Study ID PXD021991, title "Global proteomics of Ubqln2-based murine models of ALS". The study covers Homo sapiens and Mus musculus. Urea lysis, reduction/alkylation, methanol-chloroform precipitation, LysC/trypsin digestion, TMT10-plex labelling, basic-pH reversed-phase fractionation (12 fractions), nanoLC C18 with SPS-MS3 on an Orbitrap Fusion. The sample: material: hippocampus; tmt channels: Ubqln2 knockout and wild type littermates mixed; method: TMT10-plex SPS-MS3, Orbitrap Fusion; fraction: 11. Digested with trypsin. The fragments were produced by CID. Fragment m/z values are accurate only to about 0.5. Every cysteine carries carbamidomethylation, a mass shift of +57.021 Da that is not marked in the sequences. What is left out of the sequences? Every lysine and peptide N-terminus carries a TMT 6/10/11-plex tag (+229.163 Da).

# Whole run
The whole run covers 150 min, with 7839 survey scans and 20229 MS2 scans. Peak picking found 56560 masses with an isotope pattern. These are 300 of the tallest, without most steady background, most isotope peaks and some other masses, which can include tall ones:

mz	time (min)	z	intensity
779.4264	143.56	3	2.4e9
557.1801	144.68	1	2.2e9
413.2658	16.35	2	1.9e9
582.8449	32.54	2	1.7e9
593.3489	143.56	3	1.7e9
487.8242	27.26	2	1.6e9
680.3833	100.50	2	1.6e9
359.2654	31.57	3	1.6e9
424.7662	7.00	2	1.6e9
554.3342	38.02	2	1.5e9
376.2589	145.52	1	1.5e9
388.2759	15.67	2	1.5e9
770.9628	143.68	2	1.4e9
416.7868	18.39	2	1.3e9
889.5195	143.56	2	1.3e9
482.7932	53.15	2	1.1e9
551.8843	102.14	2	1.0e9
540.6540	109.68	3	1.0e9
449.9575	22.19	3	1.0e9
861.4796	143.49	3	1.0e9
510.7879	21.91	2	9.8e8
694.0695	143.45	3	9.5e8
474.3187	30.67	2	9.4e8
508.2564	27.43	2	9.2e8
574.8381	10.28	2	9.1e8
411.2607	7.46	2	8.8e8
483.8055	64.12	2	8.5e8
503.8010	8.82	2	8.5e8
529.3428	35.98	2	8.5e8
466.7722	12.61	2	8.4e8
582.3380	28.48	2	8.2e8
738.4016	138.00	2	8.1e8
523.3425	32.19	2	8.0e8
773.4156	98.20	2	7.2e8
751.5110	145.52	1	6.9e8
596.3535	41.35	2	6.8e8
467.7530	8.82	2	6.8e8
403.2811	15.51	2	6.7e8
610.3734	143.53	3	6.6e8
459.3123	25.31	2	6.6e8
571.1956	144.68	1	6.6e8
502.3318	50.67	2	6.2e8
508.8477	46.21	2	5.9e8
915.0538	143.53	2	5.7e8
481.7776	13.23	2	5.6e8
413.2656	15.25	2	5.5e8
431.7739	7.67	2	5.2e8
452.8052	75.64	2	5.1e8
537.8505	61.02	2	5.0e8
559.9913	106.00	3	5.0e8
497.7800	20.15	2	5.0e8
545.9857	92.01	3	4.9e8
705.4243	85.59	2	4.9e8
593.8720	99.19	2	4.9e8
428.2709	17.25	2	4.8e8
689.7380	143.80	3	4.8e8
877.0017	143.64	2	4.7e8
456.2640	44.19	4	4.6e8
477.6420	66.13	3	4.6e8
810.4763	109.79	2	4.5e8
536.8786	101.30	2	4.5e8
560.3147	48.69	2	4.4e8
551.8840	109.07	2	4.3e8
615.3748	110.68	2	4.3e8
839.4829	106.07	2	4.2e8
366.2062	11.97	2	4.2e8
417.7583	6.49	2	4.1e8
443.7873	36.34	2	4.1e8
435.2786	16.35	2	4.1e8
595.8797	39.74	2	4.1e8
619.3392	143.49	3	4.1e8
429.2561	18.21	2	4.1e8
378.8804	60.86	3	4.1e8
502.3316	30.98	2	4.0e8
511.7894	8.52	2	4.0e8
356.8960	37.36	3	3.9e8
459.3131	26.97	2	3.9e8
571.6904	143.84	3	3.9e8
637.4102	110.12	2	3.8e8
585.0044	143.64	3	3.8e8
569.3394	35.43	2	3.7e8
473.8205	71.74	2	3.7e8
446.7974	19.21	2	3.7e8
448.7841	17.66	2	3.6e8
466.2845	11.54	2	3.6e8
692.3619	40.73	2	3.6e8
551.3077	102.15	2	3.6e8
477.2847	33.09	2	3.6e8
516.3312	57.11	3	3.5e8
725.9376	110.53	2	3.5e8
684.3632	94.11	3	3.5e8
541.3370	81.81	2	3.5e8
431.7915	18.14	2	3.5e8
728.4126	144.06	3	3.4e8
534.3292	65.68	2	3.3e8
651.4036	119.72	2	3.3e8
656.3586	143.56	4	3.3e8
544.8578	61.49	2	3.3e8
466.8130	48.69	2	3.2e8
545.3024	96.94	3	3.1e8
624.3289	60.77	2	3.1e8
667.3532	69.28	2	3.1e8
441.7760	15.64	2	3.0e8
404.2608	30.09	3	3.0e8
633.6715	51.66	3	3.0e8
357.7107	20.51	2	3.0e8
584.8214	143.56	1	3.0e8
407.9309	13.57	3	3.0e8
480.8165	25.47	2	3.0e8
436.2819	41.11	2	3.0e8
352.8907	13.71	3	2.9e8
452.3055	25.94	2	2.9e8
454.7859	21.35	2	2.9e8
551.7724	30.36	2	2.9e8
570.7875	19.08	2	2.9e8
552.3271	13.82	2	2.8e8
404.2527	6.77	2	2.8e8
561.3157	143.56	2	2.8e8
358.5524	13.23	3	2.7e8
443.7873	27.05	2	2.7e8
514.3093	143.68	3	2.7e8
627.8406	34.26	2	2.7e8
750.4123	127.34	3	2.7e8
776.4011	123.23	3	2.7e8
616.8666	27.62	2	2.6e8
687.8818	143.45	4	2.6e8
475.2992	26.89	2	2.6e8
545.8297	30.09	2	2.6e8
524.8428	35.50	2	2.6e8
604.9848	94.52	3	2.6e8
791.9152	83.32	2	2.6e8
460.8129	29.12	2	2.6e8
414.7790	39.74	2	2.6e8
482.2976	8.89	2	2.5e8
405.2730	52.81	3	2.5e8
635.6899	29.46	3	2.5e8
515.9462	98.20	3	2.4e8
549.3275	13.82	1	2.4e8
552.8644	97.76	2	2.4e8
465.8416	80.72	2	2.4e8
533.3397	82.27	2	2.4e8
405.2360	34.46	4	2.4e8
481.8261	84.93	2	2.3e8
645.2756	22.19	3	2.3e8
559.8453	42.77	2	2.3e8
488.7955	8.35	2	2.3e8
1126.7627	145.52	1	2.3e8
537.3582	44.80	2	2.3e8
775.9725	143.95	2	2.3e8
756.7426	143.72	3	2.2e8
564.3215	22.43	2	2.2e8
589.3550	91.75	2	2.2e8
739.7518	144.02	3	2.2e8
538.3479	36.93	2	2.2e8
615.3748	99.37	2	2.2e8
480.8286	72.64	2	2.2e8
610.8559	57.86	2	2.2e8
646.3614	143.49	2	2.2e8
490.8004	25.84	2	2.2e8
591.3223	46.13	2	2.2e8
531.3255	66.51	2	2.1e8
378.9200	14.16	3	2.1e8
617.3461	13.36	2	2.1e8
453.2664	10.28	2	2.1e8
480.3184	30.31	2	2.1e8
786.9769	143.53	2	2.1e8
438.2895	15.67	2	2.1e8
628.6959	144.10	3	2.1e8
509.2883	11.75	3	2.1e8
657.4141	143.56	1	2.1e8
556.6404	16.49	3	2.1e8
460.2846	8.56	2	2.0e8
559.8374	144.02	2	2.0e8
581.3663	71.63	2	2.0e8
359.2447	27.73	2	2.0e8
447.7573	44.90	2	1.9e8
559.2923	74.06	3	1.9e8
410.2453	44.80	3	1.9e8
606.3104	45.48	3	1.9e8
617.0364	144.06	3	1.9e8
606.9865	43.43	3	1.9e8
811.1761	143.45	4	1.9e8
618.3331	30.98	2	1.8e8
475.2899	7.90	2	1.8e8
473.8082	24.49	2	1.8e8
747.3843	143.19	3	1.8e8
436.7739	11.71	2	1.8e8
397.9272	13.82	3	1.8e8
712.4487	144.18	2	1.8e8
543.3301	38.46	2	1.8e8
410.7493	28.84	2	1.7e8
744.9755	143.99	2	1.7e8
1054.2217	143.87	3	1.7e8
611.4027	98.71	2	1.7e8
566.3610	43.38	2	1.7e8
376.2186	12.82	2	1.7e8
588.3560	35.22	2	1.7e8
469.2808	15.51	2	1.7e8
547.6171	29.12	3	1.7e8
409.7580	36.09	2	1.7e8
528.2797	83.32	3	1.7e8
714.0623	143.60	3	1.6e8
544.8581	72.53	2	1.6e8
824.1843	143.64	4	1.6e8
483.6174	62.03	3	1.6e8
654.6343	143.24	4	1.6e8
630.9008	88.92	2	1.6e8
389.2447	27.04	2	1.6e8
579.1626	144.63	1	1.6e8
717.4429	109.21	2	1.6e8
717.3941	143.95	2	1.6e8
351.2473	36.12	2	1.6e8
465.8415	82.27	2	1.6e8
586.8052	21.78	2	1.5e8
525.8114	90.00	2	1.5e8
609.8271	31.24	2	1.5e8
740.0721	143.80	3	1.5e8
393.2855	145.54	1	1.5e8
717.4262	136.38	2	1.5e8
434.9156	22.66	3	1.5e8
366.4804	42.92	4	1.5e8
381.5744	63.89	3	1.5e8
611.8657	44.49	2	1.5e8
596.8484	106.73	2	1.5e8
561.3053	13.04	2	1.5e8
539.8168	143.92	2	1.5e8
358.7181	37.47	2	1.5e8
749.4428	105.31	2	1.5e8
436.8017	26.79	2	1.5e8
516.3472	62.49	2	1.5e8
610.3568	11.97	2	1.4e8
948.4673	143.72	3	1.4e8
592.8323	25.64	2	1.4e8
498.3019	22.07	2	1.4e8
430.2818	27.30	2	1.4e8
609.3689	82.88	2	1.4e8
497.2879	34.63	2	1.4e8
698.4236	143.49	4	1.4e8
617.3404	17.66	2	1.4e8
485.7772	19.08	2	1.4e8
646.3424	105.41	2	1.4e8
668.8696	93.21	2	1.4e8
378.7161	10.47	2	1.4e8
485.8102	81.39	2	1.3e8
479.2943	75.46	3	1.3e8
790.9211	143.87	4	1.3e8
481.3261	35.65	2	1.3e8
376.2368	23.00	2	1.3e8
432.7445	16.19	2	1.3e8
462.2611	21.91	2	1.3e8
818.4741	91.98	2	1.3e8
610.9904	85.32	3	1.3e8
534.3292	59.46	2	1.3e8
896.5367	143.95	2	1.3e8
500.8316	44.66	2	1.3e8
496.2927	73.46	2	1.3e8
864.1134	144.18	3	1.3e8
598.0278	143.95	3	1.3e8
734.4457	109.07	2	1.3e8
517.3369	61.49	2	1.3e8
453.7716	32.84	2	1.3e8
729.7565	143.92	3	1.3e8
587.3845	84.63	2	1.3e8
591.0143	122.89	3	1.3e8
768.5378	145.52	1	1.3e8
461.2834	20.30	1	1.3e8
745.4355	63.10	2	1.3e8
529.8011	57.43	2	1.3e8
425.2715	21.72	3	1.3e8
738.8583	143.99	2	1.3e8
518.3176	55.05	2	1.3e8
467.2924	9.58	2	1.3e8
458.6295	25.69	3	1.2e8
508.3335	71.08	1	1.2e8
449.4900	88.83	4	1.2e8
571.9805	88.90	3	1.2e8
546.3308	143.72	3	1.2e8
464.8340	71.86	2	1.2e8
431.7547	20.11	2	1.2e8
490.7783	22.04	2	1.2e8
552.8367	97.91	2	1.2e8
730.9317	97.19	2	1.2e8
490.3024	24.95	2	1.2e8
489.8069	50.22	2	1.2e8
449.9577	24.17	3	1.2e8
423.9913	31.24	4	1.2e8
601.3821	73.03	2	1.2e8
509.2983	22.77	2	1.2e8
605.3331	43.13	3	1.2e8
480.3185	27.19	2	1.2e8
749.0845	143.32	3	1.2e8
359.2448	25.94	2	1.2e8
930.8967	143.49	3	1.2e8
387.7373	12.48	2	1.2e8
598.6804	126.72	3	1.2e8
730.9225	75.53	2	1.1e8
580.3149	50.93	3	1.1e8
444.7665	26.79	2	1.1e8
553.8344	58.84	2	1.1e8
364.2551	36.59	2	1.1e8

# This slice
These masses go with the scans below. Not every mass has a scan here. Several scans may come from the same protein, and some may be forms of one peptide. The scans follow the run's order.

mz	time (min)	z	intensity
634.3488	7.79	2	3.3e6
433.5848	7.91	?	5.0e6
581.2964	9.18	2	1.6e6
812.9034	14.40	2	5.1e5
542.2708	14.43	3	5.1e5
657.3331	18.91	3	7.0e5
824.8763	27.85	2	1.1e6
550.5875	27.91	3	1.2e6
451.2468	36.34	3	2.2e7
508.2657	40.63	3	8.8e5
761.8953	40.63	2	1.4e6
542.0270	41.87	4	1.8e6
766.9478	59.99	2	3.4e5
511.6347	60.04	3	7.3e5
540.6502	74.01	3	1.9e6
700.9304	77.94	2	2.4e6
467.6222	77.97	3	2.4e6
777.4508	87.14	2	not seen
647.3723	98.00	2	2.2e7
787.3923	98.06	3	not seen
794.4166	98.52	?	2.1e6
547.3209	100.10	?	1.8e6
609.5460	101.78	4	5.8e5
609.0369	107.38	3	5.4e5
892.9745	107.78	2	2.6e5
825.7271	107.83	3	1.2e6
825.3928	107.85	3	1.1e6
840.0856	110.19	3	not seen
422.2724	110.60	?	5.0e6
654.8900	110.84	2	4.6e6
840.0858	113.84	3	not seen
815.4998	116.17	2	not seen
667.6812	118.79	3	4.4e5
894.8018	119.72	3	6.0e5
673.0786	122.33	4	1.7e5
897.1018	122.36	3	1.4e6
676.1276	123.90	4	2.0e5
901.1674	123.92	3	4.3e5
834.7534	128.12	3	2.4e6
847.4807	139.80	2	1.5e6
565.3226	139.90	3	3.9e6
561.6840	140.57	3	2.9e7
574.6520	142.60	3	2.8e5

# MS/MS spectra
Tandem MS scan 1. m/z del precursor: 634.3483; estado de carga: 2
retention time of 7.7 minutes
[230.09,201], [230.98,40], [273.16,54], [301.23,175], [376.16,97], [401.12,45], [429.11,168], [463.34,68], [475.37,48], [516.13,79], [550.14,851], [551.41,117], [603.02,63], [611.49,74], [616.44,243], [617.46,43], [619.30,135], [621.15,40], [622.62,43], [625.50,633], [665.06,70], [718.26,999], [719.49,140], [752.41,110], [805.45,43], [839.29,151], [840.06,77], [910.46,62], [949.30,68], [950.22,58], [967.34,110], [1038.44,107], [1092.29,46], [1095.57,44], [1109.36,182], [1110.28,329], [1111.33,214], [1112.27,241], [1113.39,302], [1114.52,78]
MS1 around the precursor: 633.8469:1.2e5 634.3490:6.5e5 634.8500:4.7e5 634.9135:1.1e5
Putative peptide: AQSSDSSK [very high]
Matched peaks: y1 376.16, y2 463.34, y3 550.14, y5 752.41, y6 839.29, y7 967.34, b1 301.23, b2 429.11, b3 516.13, b5 718.26, b6 805.45, y7-H2O 949.30, a1 273.16, a2 401.12, p-H2O^2 625.50

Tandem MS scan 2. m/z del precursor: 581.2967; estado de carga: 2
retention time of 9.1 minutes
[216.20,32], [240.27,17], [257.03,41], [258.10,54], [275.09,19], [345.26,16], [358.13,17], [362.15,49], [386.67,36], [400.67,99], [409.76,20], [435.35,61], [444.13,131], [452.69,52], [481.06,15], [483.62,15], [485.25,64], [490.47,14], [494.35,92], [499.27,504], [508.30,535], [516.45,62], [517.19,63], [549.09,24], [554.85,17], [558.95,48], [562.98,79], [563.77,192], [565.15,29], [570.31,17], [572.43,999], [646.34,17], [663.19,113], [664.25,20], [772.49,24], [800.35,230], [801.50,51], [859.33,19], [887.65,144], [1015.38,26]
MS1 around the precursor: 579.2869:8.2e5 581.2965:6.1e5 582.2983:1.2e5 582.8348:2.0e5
Putative peptide: QGTFHSQQ [very high]
Matched peaks: y2 275.09, y3 362.15, y4 499.27, b3 516.45, b4 663.19, b5 800.35, b5^2 400.67, b6 887.65, b6^2 444.13, b7 1015.38, b7^2 508.30, y2-H2O 257.03, y2-NH3 258.10, a5 772.49, p-H2O^2 572.43, b4 iso1 664.25, b5 iso1 801.50

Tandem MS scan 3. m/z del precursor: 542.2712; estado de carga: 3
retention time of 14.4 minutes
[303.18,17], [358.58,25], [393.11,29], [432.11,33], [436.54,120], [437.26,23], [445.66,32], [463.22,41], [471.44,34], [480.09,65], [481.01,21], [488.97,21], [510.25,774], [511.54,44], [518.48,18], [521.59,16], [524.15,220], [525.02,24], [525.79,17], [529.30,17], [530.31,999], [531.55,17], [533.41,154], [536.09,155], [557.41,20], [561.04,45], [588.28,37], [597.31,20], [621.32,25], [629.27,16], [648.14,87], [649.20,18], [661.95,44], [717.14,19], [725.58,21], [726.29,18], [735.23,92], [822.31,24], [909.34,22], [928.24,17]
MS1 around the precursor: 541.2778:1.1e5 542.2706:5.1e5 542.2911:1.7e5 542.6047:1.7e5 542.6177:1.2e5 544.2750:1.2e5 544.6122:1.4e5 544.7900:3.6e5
Putative peptide: LASGASSSSSEEQR [high]
Matched peaks: y3 432.11, y4 561.04, y5 648.14, y6 735.23, y7 822.31, y8 909.34, b5 629.27, b8^2 445.66, b12^2 661.95, b7-H2O^2 393.11, b8-H2O^2 436.54, b11-H2O^2 588.28, a4 530.31, b10-H2O^2 or b10-NH3^2 524.15, p-H2O^3 536.09, y5 iso1 649.20

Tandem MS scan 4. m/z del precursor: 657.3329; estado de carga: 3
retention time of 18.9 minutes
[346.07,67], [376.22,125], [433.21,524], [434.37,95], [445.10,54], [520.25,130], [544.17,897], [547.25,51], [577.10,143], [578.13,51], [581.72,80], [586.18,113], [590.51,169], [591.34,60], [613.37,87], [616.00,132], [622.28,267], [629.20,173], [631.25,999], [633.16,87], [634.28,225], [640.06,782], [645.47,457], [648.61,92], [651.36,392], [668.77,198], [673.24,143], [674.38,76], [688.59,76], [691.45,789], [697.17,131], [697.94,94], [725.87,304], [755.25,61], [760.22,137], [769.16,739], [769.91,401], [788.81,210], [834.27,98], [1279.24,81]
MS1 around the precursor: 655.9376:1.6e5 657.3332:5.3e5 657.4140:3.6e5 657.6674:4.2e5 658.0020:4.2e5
Putative peptide: TNSTGGSSGN(deam)SVGGGSGK [high]
Matched peaks: y1 376.22, y2 433.21, y3 520.25, y5 634.28, y6 691.45, b2 445.10, b4 633.16, b7 834.27, b10^2 547.25, b11^2 590.51, b13^2 668.77, b14^2 697.17, b15^2 725.87, b16^2 769.16, y16-NH3^2 755.25, b11-H2O^2 581.72, b12-H2O^2 631.25, b16-H2O^2 760.22, b17-H2O^2 788.81, b5-NH3 or y6-H2O 673.24, p-H2O^3 651.36, y2 iso1 434.37

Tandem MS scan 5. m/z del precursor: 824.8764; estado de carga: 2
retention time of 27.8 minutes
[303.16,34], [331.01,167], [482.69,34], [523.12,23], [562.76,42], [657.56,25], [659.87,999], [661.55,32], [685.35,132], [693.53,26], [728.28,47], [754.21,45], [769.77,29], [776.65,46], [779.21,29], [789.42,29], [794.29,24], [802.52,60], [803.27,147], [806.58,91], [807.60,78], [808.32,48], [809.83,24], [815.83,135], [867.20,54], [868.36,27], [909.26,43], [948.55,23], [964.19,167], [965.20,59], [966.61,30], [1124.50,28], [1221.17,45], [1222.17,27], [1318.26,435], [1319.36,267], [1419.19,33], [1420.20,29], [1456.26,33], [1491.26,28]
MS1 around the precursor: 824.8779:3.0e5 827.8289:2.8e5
Putative peptide: TPPCPPSCSCTR [very high]
Matched peaks: y4 523.12, y7 867.20, y8 964.19, y8^2 482.69, y9^2 562.76, y10 1221.17, y11 1318.26, y11^2 659.87, b1 331.01, b4 685.35, a1 303.16, a5 754.21, p-H2O^2 815.83, y7 iso1 868.36, y8 iso1 965.20, y10 iso1 1222.17, y11 iso1 1319.36

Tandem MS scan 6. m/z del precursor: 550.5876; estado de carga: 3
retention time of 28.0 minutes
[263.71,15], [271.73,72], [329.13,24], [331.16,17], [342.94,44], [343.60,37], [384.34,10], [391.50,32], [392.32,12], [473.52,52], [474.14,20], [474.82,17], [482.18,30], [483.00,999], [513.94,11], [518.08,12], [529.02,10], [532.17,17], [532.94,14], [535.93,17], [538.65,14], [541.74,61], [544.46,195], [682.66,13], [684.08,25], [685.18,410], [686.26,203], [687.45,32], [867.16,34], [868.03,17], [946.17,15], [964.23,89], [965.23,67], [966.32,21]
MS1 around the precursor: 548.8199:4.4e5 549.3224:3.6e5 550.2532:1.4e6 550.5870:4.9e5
Putative peptide: TPPCPPSCSCTR isolated at M+1 [moderate]
Matched peaks: y7 867.16, y8 964.23, y8^2 483.00, b4 685.18, y8-H2O^2 473.52, p-H2O^3 544.46, b4 iso1 686.26, y7 iso1 868.03, y8 iso1 965.23

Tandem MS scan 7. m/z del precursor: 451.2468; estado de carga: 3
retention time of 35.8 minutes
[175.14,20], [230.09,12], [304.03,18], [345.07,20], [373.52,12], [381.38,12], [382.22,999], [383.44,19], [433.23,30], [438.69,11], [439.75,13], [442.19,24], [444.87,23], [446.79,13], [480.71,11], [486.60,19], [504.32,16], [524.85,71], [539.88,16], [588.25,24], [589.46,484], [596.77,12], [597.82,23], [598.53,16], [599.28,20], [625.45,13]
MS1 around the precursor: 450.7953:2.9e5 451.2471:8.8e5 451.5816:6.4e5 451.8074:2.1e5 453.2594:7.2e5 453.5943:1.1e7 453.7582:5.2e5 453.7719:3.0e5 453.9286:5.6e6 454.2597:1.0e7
Putative peptide: unidentified

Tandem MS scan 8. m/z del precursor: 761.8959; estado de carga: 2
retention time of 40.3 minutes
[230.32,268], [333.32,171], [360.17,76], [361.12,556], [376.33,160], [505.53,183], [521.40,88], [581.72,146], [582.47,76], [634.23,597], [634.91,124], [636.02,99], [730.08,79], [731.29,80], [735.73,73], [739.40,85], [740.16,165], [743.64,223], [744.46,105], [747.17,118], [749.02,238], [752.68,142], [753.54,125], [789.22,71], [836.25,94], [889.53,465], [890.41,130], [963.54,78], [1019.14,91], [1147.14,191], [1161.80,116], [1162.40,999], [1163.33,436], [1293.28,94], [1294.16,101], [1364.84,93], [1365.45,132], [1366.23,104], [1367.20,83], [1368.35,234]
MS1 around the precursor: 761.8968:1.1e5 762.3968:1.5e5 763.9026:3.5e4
Putative peptide: MPTQSDEEK [very high]
Matched peaks: y1 376.33, y3 634.23, y5 836.25, y8 1162.40, y8^2 581.72, b1 361.12, b6 889.53, y4-H2O 731.29, p-H2O^2 752.68, b6 iso1 890.41, y8 iso1 1163.33

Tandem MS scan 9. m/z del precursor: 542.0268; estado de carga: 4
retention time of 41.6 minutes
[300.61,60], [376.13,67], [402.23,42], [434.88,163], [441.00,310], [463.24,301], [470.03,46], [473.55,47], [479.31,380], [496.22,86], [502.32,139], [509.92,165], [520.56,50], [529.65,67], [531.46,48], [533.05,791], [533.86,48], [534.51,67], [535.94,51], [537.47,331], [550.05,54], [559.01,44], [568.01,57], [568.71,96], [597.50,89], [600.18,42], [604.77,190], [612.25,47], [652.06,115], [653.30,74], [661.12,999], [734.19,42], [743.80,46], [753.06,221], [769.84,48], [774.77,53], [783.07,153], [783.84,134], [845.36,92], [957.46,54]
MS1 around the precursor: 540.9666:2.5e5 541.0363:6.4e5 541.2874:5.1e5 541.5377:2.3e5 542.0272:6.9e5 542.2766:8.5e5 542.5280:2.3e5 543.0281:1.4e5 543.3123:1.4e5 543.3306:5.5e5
Putative peptide: DGMQPSPHEPPYHSK [very high]
Matched peaks: y1 376.13, y2 463.24, y3 600.18, y3^2 300.61, y6 957.46, y6^2 479.31, y8^2 612.25, y9^3 441.00, y11^2 753.06, y11^3 502.32, b2 402.23, b3 533.05, b6 845.36, b9^2 604.77, b12^2 783.07, b14^3 597.50, y9-H2O^2 or y9-NH3^2 652.06, b4 or y9^2 661.12, p-H2O^4 537.47, b3 iso1 533.86

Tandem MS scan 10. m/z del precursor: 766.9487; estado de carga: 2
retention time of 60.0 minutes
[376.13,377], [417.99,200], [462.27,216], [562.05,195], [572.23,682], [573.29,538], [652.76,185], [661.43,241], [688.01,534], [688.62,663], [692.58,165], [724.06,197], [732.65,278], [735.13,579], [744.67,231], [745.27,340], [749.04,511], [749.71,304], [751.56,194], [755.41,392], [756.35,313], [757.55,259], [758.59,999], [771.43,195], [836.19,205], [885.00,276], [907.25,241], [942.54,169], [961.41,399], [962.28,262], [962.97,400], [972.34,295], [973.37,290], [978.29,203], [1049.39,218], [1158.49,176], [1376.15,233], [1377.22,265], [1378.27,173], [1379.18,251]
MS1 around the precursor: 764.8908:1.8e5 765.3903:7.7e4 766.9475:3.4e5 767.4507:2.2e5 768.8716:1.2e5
Putative peptide: MTVSQGQPVK [high]
Matched peaks: y1 376.13, y3 572.23, y7 972.34, b2 462.27, b7 961.41, b7 iso1 962.28

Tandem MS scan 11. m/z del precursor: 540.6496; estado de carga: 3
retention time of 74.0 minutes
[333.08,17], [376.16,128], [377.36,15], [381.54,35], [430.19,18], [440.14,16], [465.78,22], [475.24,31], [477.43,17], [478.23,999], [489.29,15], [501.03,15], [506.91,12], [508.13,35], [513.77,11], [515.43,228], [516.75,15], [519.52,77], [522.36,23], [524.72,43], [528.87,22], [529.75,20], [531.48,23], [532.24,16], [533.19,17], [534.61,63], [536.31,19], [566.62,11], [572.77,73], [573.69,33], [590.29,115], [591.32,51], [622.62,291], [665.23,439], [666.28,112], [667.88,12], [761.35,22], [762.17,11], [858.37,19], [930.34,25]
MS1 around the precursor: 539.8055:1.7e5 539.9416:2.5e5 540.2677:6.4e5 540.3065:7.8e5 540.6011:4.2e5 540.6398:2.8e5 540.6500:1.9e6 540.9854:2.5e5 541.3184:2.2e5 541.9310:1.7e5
Putative peptide: PLPQPPPQCK [very high]
Matched peaks: y1 376.16, y4 761.35, y5 858.37, y6^2 478.23, b4 665.23, b9^2 622.62, y1 iso1 377.36, b4 iso1 666.28, y4 iso1 762.17

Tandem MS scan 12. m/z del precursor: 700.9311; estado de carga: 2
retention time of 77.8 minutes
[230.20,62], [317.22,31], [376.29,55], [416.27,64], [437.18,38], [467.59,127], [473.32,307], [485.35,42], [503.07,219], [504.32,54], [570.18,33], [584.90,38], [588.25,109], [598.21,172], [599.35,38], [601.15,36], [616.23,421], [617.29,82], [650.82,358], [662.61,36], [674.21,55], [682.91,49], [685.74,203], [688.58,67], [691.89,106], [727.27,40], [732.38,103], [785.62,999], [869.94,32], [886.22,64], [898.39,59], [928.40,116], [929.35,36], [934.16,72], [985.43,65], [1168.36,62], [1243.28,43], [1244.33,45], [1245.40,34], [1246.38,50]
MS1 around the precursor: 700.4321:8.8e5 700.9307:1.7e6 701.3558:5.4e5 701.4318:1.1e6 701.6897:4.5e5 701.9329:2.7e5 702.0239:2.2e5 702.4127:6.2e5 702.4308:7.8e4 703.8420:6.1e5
Putative peptide: SVSIPSGAPK [very high]
Matched peaks: y1 376.29, y2 473.32, y4 601.15, y6 785.62, y7 898.39, y8 985.43, b1 317.22, b2 416.27, b3 503.07, b4 616.23, b8 928.40, b3-H2O 485.35, b4-H2O 598.21, a4 588.25, p-H2O^2 691.89, b4-H2O iso1 599.35, b4 iso1 617.29, b8 iso1 929.35

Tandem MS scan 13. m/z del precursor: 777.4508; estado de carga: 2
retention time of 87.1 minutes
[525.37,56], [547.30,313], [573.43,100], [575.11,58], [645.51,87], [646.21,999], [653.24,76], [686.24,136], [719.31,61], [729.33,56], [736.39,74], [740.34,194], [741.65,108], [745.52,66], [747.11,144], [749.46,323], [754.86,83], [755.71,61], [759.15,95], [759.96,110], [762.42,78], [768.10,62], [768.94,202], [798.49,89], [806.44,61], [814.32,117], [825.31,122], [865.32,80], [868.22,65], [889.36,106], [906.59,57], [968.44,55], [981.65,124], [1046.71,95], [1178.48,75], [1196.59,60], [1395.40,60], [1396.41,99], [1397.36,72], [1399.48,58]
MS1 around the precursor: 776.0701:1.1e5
Putative peptide: ETLLQSYNK [very high]
Matched peaks: y3 653.24, y4 740.34, y5 868.22, y6 981.65, b3 573.43, b4 686.24, b5 814.32

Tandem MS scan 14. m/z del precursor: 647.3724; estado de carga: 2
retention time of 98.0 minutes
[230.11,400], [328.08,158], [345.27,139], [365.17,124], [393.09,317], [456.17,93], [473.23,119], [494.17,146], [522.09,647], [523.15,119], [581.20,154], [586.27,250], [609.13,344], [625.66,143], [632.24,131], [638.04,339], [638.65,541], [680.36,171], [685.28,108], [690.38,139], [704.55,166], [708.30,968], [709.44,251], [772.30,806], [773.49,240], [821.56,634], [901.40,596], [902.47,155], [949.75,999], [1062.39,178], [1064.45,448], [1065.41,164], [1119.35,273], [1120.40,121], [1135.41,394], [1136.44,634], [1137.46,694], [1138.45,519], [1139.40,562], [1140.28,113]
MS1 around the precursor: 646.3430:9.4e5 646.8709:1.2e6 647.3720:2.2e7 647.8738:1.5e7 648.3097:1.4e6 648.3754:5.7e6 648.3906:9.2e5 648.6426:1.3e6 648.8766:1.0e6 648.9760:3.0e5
Putative peptide: YESVLQLGR [very high]
Matched peaks: y3 345.27, y4 473.23, y5 586.27, y6 685.28, y7 772.30, y8 901.40, b1 393.09, b2 522.09, b3 609.13, b4 708.30, b5 821.56, b7 1062.39, b8 1119.35, y3-NH3 328.08, y4-NH3 456.17, b4-H2O 690.38, a1 365.17, a2 494.17, a3 581.20, p-H2O^2 638.65, b2 iso1 523.15, b4 iso1 709.44, y7 iso1 773.49, y8 iso1 902.47, b8 iso1 1120.40

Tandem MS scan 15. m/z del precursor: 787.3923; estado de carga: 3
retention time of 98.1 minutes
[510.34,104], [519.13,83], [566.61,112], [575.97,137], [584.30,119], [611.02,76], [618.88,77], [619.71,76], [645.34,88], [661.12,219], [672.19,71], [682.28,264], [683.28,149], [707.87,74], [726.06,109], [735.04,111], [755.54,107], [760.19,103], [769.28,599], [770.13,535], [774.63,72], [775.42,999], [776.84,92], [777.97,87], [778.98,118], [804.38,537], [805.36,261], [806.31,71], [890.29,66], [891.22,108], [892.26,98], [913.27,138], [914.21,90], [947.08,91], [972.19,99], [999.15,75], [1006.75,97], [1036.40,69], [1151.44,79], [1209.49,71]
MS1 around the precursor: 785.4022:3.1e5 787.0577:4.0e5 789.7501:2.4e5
Putative peptide: SLSSSMQSLSSGSSPGSLTSSR isolated at M+1 [low]
Matched peaks: y8 804.38, y9 891.22, y13 1209.49, y16^2 769.28, b9^2 575.97, b13^2 735.04, b13-H2O^2 726.06, y8 iso1 805.36

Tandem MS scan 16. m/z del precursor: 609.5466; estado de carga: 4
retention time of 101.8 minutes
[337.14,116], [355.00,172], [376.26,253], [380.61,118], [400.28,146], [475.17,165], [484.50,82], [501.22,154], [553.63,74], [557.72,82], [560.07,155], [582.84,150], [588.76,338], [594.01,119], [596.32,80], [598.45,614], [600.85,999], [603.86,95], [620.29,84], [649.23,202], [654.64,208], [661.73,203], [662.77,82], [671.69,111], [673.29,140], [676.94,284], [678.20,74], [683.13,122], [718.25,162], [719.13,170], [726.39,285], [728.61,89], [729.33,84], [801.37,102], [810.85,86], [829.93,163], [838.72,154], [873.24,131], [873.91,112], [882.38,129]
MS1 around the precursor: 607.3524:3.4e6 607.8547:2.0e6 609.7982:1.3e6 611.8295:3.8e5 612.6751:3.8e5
Putative peptide: none found

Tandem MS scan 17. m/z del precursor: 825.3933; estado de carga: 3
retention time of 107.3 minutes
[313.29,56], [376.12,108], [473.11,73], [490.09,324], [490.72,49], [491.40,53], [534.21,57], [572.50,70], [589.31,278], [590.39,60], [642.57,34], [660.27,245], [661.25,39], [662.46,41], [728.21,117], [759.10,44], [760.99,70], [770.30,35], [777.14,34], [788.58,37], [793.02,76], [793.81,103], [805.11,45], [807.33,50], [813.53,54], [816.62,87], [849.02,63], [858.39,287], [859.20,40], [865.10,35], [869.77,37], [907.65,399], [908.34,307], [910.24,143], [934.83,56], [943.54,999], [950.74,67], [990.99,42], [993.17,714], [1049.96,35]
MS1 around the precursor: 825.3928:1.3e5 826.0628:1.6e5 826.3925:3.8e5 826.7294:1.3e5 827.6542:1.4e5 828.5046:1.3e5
Putative peptide: CGSPSDSSTSEMMEVAVNK [high]
Matched peaks: y1 376.12, y2 490.09, y3 589.31, y4 660.27, b3 534.21, b12^2 728.21, b13^2 793.81, b14^2 858.39, b15^2 907.65, b16^2 943.54, b17^2 993.17, b18^2 1049.96, y2-NH3 473.11, y3 iso1 590.39, y4 iso1 661.25

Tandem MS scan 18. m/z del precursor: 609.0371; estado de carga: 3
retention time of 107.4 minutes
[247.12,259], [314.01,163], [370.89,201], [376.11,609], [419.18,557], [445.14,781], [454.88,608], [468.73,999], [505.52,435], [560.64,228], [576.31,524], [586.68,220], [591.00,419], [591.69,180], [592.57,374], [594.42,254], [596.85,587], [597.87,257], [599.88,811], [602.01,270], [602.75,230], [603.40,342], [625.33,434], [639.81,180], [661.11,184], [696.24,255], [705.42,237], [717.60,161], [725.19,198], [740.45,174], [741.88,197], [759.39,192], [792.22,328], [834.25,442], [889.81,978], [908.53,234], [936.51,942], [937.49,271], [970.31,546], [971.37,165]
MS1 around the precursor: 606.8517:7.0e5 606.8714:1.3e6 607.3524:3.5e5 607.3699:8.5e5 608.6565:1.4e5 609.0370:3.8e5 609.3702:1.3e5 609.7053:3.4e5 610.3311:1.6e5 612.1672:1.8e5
Putative peptide: RIQLPVPSEAEK [very high]
Matched peaks: y1 376.11, y2 505.52, y3 576.31, y4 705.42, y5 792.22, y6^2 445.14, y9^2 599.88, b4 740.45, b4^2 370.89, b5^2 419.18, b6 936.51, b6^2 468.73, b8^2 560.64, b9^2 625.33, b10^2 661.11, b11^2 725.19, p-H2O^3 603.40, b6 iso1 937.49

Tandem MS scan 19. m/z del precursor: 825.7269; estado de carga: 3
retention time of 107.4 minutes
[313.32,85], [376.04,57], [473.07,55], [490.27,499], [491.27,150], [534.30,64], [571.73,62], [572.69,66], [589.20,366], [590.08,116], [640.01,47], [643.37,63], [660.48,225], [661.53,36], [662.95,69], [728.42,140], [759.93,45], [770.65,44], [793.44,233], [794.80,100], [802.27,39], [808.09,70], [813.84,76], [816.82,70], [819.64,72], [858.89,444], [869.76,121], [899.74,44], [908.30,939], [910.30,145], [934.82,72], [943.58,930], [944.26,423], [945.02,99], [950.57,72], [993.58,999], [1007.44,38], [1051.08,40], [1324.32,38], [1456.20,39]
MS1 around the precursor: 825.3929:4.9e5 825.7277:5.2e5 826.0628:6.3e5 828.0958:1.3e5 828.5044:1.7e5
Putative peptide: CGSPSDSSTSEMMEVAVNK isolated at M+1 [very high]
Matched peaks: y1 376.04, y2 490.27, y3 589.20, y4 660.48, b3 534.30, b8 1007.44, b11 1324.32, b11^2 662.95, b12^2 728.42, b13^2 793.44, b15^2 908.30, b16^2 943.58, y4-NH3 643.37, y14-H2O^2 869.76, p-H2O^3 819.64, y2 iso1 491.27, y3 iso1 590.08, y4 iso1 661.53

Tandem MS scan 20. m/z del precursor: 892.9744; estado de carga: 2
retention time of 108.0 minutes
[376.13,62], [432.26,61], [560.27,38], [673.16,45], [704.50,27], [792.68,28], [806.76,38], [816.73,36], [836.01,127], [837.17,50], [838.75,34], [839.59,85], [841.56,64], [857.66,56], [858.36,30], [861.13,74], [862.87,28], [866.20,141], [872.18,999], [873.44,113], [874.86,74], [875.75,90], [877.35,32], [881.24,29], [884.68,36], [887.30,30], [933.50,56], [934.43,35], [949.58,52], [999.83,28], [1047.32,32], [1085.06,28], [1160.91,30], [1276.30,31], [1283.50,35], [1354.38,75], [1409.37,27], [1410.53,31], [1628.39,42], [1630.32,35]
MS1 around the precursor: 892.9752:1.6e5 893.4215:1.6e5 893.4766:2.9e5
Putative peptide: SDAGLYWCQVK [high]
Matched peaks: y1 376.13, y5 949.58, b2 432.26, b4 560.27, b5 673.16

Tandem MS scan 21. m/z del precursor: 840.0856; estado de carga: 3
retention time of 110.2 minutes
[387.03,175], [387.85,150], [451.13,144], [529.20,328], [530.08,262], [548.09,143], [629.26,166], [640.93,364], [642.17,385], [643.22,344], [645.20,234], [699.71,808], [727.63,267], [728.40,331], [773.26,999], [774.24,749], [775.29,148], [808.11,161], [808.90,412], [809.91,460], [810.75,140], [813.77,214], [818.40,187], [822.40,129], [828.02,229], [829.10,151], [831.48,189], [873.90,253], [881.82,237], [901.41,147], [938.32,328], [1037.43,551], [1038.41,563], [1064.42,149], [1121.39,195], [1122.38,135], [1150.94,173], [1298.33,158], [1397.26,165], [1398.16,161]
Putative peptide: ALMM(ox)ESGTTMVGYQPQGDK [very low]; ALM(ox)MESGTTMVGYQPQGDK [very low]; ALMMESGTTM(ox)VGYQPQGDK [very low]
The peaks do not settle the modification site.
Matched peaks, taking the likeliest candidate: y3 548.09, y5 773.26, y6 901.41, y7 1064.42, y8 1121.39, b11^2 699.71, b14^2 873.90, b10-H2O^2 640.93, y8 iso1 1122.38

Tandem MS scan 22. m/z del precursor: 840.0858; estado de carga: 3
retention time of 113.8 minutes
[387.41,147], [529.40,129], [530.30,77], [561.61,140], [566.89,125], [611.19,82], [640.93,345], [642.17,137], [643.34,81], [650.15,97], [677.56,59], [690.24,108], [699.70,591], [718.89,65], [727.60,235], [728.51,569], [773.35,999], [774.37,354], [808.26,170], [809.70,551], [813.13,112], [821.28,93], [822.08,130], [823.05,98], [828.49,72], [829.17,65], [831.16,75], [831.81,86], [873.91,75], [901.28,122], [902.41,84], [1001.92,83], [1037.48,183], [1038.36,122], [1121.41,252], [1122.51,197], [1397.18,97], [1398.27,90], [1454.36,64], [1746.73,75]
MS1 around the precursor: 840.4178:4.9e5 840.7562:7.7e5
Putative peptide: ALM(ox)MESGTTMVGYQPQGDK [moderate]; ALMM(ox)ESGTTMVGYQPQGDK [very low]
The peaks do not settle the modification site.
Matched peaks, taking the likeliest candidate: y5 773.35, y5^2 387.41, y6 901.28, y8 1121.41, y9^2 611.19, b5 821.28, b10^2 650.15, b11^2 699.70, b12 1454.36, b12^2 727.60, b13^2 809.70, b10-H2O^2 640.93, b11-H2O^2 690.24, b12-H2O^2 718.89, y5 iso1 774.37, y6 iso1 902.41, y8 iso1 1122.51

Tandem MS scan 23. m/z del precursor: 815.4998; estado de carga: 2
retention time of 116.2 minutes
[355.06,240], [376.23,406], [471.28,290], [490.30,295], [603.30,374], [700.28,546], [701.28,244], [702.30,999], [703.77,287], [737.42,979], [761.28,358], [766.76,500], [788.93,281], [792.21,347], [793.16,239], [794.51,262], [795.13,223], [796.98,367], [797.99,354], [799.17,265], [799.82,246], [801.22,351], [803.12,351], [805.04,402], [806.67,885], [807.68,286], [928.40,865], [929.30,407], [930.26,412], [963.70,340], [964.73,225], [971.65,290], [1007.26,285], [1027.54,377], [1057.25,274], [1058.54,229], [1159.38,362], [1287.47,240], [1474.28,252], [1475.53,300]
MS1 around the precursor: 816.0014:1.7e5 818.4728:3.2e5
Putative peptide: IQTQIDVINK [very high]
Matched peaks: y1 376.23, y2 490.30, y3 603.30, y4 702.30, y6 930.26, y7 1058.54, y8 1159.38, y9 1287.47, b2 471.28, b4 700.28, b6 928.40, b7 1027.54, p-H2O^2 806.67, b4 iso1 701.28, b6 iso1 929.30

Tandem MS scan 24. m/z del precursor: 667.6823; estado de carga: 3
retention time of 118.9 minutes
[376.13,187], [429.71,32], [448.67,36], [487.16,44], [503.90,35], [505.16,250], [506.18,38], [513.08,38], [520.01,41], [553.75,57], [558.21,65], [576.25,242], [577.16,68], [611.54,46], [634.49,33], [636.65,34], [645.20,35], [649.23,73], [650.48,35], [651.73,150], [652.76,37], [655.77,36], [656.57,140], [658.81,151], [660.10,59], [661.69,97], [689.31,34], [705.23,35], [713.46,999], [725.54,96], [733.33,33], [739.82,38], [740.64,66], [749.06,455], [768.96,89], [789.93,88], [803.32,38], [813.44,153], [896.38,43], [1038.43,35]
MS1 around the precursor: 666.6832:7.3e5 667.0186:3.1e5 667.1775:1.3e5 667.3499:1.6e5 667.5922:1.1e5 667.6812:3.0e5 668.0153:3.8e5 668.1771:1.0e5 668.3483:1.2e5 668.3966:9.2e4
Putative peptide: GNTFNQFCNLAEK [very high]
Matched peaks: y1 376.13, y2 505.16, y3 576.25, y4 689.31, y5 803.32, b4 649.23, b7 1038.43, b9^2 656.57, b10^2 713.46, b11^2 749.06, b12^2 813.44, y2-H2O 487.16, y3-H2O 558.21, b11-H2O^2 739.82, p-H2O^3 661.69, y2 iso1 506.18, y3 iso1 577.16

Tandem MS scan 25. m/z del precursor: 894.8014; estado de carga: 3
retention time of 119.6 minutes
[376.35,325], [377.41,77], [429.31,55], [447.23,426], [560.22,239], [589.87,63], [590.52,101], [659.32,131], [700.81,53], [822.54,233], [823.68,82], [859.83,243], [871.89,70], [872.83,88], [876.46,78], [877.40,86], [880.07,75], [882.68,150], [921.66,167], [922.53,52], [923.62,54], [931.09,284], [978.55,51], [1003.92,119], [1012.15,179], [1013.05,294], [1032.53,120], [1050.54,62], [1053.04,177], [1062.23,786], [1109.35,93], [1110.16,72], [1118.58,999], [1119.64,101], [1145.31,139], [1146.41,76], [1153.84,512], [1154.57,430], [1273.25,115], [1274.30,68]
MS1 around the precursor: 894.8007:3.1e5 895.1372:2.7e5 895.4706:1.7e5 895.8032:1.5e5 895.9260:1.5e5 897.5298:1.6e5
Putative peptide: GSSEPDTEIQSGGGTEVYVLAK [very high]
Matched peaks: y1 376.35, y2 447.23, y3 560.22, y4 659.32, y5 822.54, y6 921.66, y7 1050.54, b4 590.52, b8 1032.53, b17^2 931.09, b19^2 1062.23, b20^2 1118.58, b21^2 1153.84, y2-H2O 429.31, b19-H2O^2 1053.04, b16-H2O^2 or b16-NH3^2 872.83, b18-H2O^2 or b18-NH3^2 1003.92, b21-H2O^2 or b9 1145.31, y1 iso1 377.41, y5 iso1 823.68, y6 iso1 922.53

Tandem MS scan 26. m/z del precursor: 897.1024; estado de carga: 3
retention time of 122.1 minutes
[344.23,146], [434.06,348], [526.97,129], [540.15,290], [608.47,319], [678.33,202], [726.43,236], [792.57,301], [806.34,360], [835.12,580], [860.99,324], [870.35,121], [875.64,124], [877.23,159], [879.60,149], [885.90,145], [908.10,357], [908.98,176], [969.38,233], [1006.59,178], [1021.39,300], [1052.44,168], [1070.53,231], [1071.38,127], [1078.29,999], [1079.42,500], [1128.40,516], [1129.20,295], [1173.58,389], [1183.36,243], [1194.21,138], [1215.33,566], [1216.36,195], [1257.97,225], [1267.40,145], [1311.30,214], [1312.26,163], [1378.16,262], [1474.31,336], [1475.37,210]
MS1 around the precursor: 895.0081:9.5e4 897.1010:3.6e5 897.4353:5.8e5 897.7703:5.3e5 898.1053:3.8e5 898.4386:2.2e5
Putative peptide: NPVWNETLQYHGITEEDMQR [very high]
Matched peaks: y3 434.06, y5 678.33, y7 908.10, y8 1021.39, y9 1078.29, y10 1215.33, y10^2 608.47, y14^2 860.99, y19^2 1173.58, b1 344.23, b3 540.15, b4 726.43, b6 969.38, b7 1070.53, b8 1183.36, b9 1311.30, b11^2 806.34, b12^2 835.12, b15^2 1006.59, b17^2 1128.40, b18^2 1194.21, b19^2 1257.97, b7-H2O 1052.44, y7 iso1 908.98, b7 iso1 1071.38, y9 iso1 1079.42, y10 iso1 1216.36, b9 iso1 1312.26

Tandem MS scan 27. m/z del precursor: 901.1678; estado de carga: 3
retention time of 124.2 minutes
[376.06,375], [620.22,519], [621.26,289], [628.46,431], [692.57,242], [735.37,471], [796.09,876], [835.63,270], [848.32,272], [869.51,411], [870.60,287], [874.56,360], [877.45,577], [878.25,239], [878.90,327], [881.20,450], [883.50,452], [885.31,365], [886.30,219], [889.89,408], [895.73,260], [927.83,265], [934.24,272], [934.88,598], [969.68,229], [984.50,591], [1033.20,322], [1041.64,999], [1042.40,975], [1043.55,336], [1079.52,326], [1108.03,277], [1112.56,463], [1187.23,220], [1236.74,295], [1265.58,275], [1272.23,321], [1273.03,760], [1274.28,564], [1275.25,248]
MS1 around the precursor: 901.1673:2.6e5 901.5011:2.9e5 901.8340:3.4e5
Putative peptide: VSEQKPQATYYNVDMLK [very high]
Matched peaks: y1 376.06, y3 620.22, y4 735.37, y14^2 1079.52, y16^2 1187.23, b7^2 628.46, b10^2 796.09, b11^2 877.45, b12^2 934.88, b13^2 984.50, b14^2 1041.64

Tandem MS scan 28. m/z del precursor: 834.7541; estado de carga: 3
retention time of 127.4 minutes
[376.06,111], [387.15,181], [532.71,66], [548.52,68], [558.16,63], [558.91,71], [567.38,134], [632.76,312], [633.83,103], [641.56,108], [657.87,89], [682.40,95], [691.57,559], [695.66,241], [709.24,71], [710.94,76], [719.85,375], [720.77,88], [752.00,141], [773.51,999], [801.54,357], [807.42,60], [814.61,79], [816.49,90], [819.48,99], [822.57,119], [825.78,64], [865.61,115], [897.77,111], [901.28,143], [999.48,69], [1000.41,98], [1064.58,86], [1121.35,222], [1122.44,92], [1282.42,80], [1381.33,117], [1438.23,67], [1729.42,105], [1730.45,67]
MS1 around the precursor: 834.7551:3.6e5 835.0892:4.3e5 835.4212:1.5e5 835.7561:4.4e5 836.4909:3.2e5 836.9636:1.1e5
Putative peptide: ALMMESGTTMVGYQPQGDK [high]
Matched peaks: y1 376.06, y5 773.51, y5^2 387.15, y6 901.28, y7^2 532.71, y8 1121.35, b10 1282.42, b10^2 641.56, b11 1381.33, b11^2 691.57, b12^2 719.85, b13^2 801.54, b14 1729.42, b14^2 865.61, b9-H2O^2 567.38, b10-H2O^2 632.76, b11-H2O^2 682.40, b12-H2O^2 710.94, y8 iso1 1122.44, b14 iso1 1730.45

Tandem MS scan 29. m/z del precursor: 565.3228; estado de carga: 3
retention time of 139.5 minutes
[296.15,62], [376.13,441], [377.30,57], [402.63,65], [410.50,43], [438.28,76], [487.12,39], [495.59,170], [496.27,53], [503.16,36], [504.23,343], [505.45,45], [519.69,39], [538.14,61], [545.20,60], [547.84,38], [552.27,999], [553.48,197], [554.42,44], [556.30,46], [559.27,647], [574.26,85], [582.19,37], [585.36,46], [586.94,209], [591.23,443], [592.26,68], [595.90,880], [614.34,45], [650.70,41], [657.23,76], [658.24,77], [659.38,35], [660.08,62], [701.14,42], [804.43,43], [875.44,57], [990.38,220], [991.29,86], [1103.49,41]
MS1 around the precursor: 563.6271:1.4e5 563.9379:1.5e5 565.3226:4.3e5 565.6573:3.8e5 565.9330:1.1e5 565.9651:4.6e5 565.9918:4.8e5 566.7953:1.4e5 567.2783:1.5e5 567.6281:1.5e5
Putative peptide: ALGDAFADLSQK [very high]
Matched peaks: y1 376.13, y2 504.23, y3 591.23, y3^2 296.15, y7^2 519.69, b5 657.23, b6 804.43, b6^2 402.63, b7 875.44, b7^2 438.28, b8 990.38, b8^2 495.59, b9 1103.49, b9^2 552.27, b10^2 595.90, y3-NH3 574.26, b10-H2O^2 586.94, b11-H2O^2 650.70, p-H2O^3 559.27, y1 iso1 377.30, y3 iso1 592.26, b8 iso1 991.29

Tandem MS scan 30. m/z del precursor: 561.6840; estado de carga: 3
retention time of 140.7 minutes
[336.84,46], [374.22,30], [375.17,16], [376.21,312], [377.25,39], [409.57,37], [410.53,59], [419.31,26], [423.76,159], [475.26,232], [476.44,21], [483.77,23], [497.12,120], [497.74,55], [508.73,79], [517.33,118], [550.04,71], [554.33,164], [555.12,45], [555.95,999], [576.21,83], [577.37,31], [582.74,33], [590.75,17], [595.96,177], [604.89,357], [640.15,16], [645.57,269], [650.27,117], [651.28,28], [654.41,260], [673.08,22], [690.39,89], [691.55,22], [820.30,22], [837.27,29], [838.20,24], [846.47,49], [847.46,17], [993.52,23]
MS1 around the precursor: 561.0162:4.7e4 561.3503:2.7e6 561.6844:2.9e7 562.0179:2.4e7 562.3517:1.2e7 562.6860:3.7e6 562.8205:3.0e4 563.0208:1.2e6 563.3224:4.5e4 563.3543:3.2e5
Putative peptide: HLGLPVFNTVK [very high]
Matched peaks: y1 376.21, y2 475.26, y3 576.21, y4 690.39, y5^2 419.31, y7^2 517.33, b4 650.27, b5^2 374.22, b6 846.47, b6^2 423.76, b7 993.52, b7^2 497.12, b8^2 554.33, b9^2 604.89, b10^2 654.41, b9-H2O^2 595.96, b10-H2O^2 645.57, p-H2O^3 555.95, y1 iso1 377.25, y2 iso1 476.44, y3 iso1 577.37, b4 iso1 651.28, y4 iso1 691.55, b6 iso1 847.46

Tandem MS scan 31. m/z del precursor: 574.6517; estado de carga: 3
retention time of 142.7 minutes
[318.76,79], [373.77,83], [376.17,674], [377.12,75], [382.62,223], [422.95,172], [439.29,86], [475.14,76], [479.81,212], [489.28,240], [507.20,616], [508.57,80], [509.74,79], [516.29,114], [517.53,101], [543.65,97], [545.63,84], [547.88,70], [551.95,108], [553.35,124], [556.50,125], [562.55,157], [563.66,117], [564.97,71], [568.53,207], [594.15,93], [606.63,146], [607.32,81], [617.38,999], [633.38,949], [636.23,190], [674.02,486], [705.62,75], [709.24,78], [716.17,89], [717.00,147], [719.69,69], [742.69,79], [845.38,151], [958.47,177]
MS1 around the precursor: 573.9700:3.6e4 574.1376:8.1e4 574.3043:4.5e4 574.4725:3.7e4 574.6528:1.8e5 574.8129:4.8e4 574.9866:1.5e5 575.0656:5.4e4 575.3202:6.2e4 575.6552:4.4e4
Putative peptide: DLEEEIQM(ox)LK [very high]
Matched peaks: y1 376.17, y2 489.28, y3 636.23, y3^2 318.76, y4^2 382.62, y5^2 439.29, b4 716.17, b5 845.38, b6 958.47, b6^2 479.81, b7^2 543.65, b8^2 617.38, b9^2 674.02, y1 iso1 377.12

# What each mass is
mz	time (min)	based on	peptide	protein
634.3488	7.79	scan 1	AQSSDSSK	Vps51
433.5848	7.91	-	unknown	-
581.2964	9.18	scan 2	QGTFHSQQ	Suclg1
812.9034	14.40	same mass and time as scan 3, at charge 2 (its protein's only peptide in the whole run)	LASGASSSSSEEQR	Ttbk1 (rests on one peptide)
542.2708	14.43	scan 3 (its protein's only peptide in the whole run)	LASGASSSSSEEQR	Ttbk1 (rests on one peptide)
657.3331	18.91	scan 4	TNSTGGSSGN(deam)SVGGGSGK	Erc1
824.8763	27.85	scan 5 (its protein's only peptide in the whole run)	TPPCPPSCSCTR	Lgi3 (rests on one peptide)
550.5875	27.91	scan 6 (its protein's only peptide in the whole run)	TPPCPPSCSCTR isolated at M+1 (uncertain)	Lgi3, if the peptide is right (rests on one peptide)
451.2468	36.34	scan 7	unknown	-
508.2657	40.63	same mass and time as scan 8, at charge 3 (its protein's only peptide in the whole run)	MPTQSDEEK	Mta3 (rests on one peptide)
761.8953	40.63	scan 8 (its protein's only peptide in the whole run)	MPTQSDEEK	Mta3 (rests on one peptide)
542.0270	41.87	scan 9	DGMQPSPHEPPYHSK	Sgip1
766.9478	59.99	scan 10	MTVSQGQPVK	Tyro3
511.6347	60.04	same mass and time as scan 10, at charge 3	MTVSQGQPVK	Tyro3
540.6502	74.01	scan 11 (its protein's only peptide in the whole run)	PLPQPPPQCK	Sh3rf1 (rests on one peptide)
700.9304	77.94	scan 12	SVSIPSGAPK	Gspt2
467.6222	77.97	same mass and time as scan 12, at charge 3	SVSIPSGAPK	Gspt2
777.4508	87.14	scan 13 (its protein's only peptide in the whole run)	ETLLQSYNK	Med22 (rests on one peptide)
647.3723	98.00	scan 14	YESVLQLGR	Arfip2
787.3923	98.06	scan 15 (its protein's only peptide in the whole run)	SLSSSMQSLSSGSSPGSLTSSR isolated at M+1 (uncertain)	Wwc1, if the peptide is right (rests on one peptide)
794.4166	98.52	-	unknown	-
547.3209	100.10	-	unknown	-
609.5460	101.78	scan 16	unknown	-
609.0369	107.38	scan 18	RIQLPVPSEAEK	Clec16a
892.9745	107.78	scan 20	SDAGLYWCQVK	Tyro3
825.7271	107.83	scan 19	CGSPSDSSTSEMMEVAVNK isolated at M+1	Akt2
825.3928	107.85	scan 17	CGSPSDSSTSEMMEVAVNK	Akt2
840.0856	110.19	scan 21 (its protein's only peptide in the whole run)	ALMM(ox)ESGTTMVGYQPQGDK (site uncertain)	Gad1 (rests on one peptide)
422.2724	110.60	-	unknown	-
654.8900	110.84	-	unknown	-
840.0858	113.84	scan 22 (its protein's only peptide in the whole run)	ALM(ox)MESGTTMVGYQPQGDK (site uncertain)	Gad1 (rests on one peptide)
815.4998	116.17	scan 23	IQTQIDVINK	a variant or close relative of Atp2b1
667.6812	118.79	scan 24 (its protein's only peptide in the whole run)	GNTFNQFCNLAEK	Camkmt (rests on one peptide)
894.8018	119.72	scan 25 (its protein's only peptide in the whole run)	GSSEPDTEIQSGGGTEVYVLAK	Sirpa (rests on one peptide)
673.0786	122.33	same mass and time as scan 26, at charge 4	NPVWNETLQYHGITEEDMQR	Rph3a
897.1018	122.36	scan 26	NPVWNETLQYHGITEEDMQR	Rph3a
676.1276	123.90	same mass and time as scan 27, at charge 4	VSEQKPQATYYNVDMLK	Sgip1
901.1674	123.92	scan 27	VSEQKPQATYYNVDMLK	Sgip1
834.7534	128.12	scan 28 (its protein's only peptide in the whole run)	ALMMESGTTMVGYQPQGDK	Gad1 (rests on one peptide)
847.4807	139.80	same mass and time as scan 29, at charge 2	ALGDAFADLSQK	Arfip2
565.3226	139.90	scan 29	ALGDAFADLSQK	Arfip2
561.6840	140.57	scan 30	HLGLPVFNTVK	Suclg1
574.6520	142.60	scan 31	DLEEEIQM(ox)LK	Erc1

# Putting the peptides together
- Scans 2 and 30: 2 peptides of Succinate--CoA ligase [ADP/GDP-forming] subunit alpha, mitochondrial (Suclg1, Q9WUM5). These scans cover residues 67-74 and 95-105 of its 346 residues.
- Scans 4 and 31: 2 peptides of ELKS/Rab6-interacting/CAST family member 1 (Erc1, Q99MI1). These scans cover residues 35-52 and 400-409 of its 1120 residues.
- Scans 9 and 27: 2 peptides of SH3-containing GRB2-like protein 3-interacting protein 1 (Sgip1, Q8VD37). These scans cover residues 31-45 and 637-653 of its 806 residues.
- Scans 10 and 20: 2 peptides of Tyrosine-protein kinase receptor TYRO3 (Tyro3, P55144). These scans cover residues 42-51 and 100-110 of its 880 residues.
- Scans 14 and 29: 2 peptides of Arfaptin-2 (Arfip2, Q8K221). These scans cover residues 140-148 and 163-174 of its 341 residues.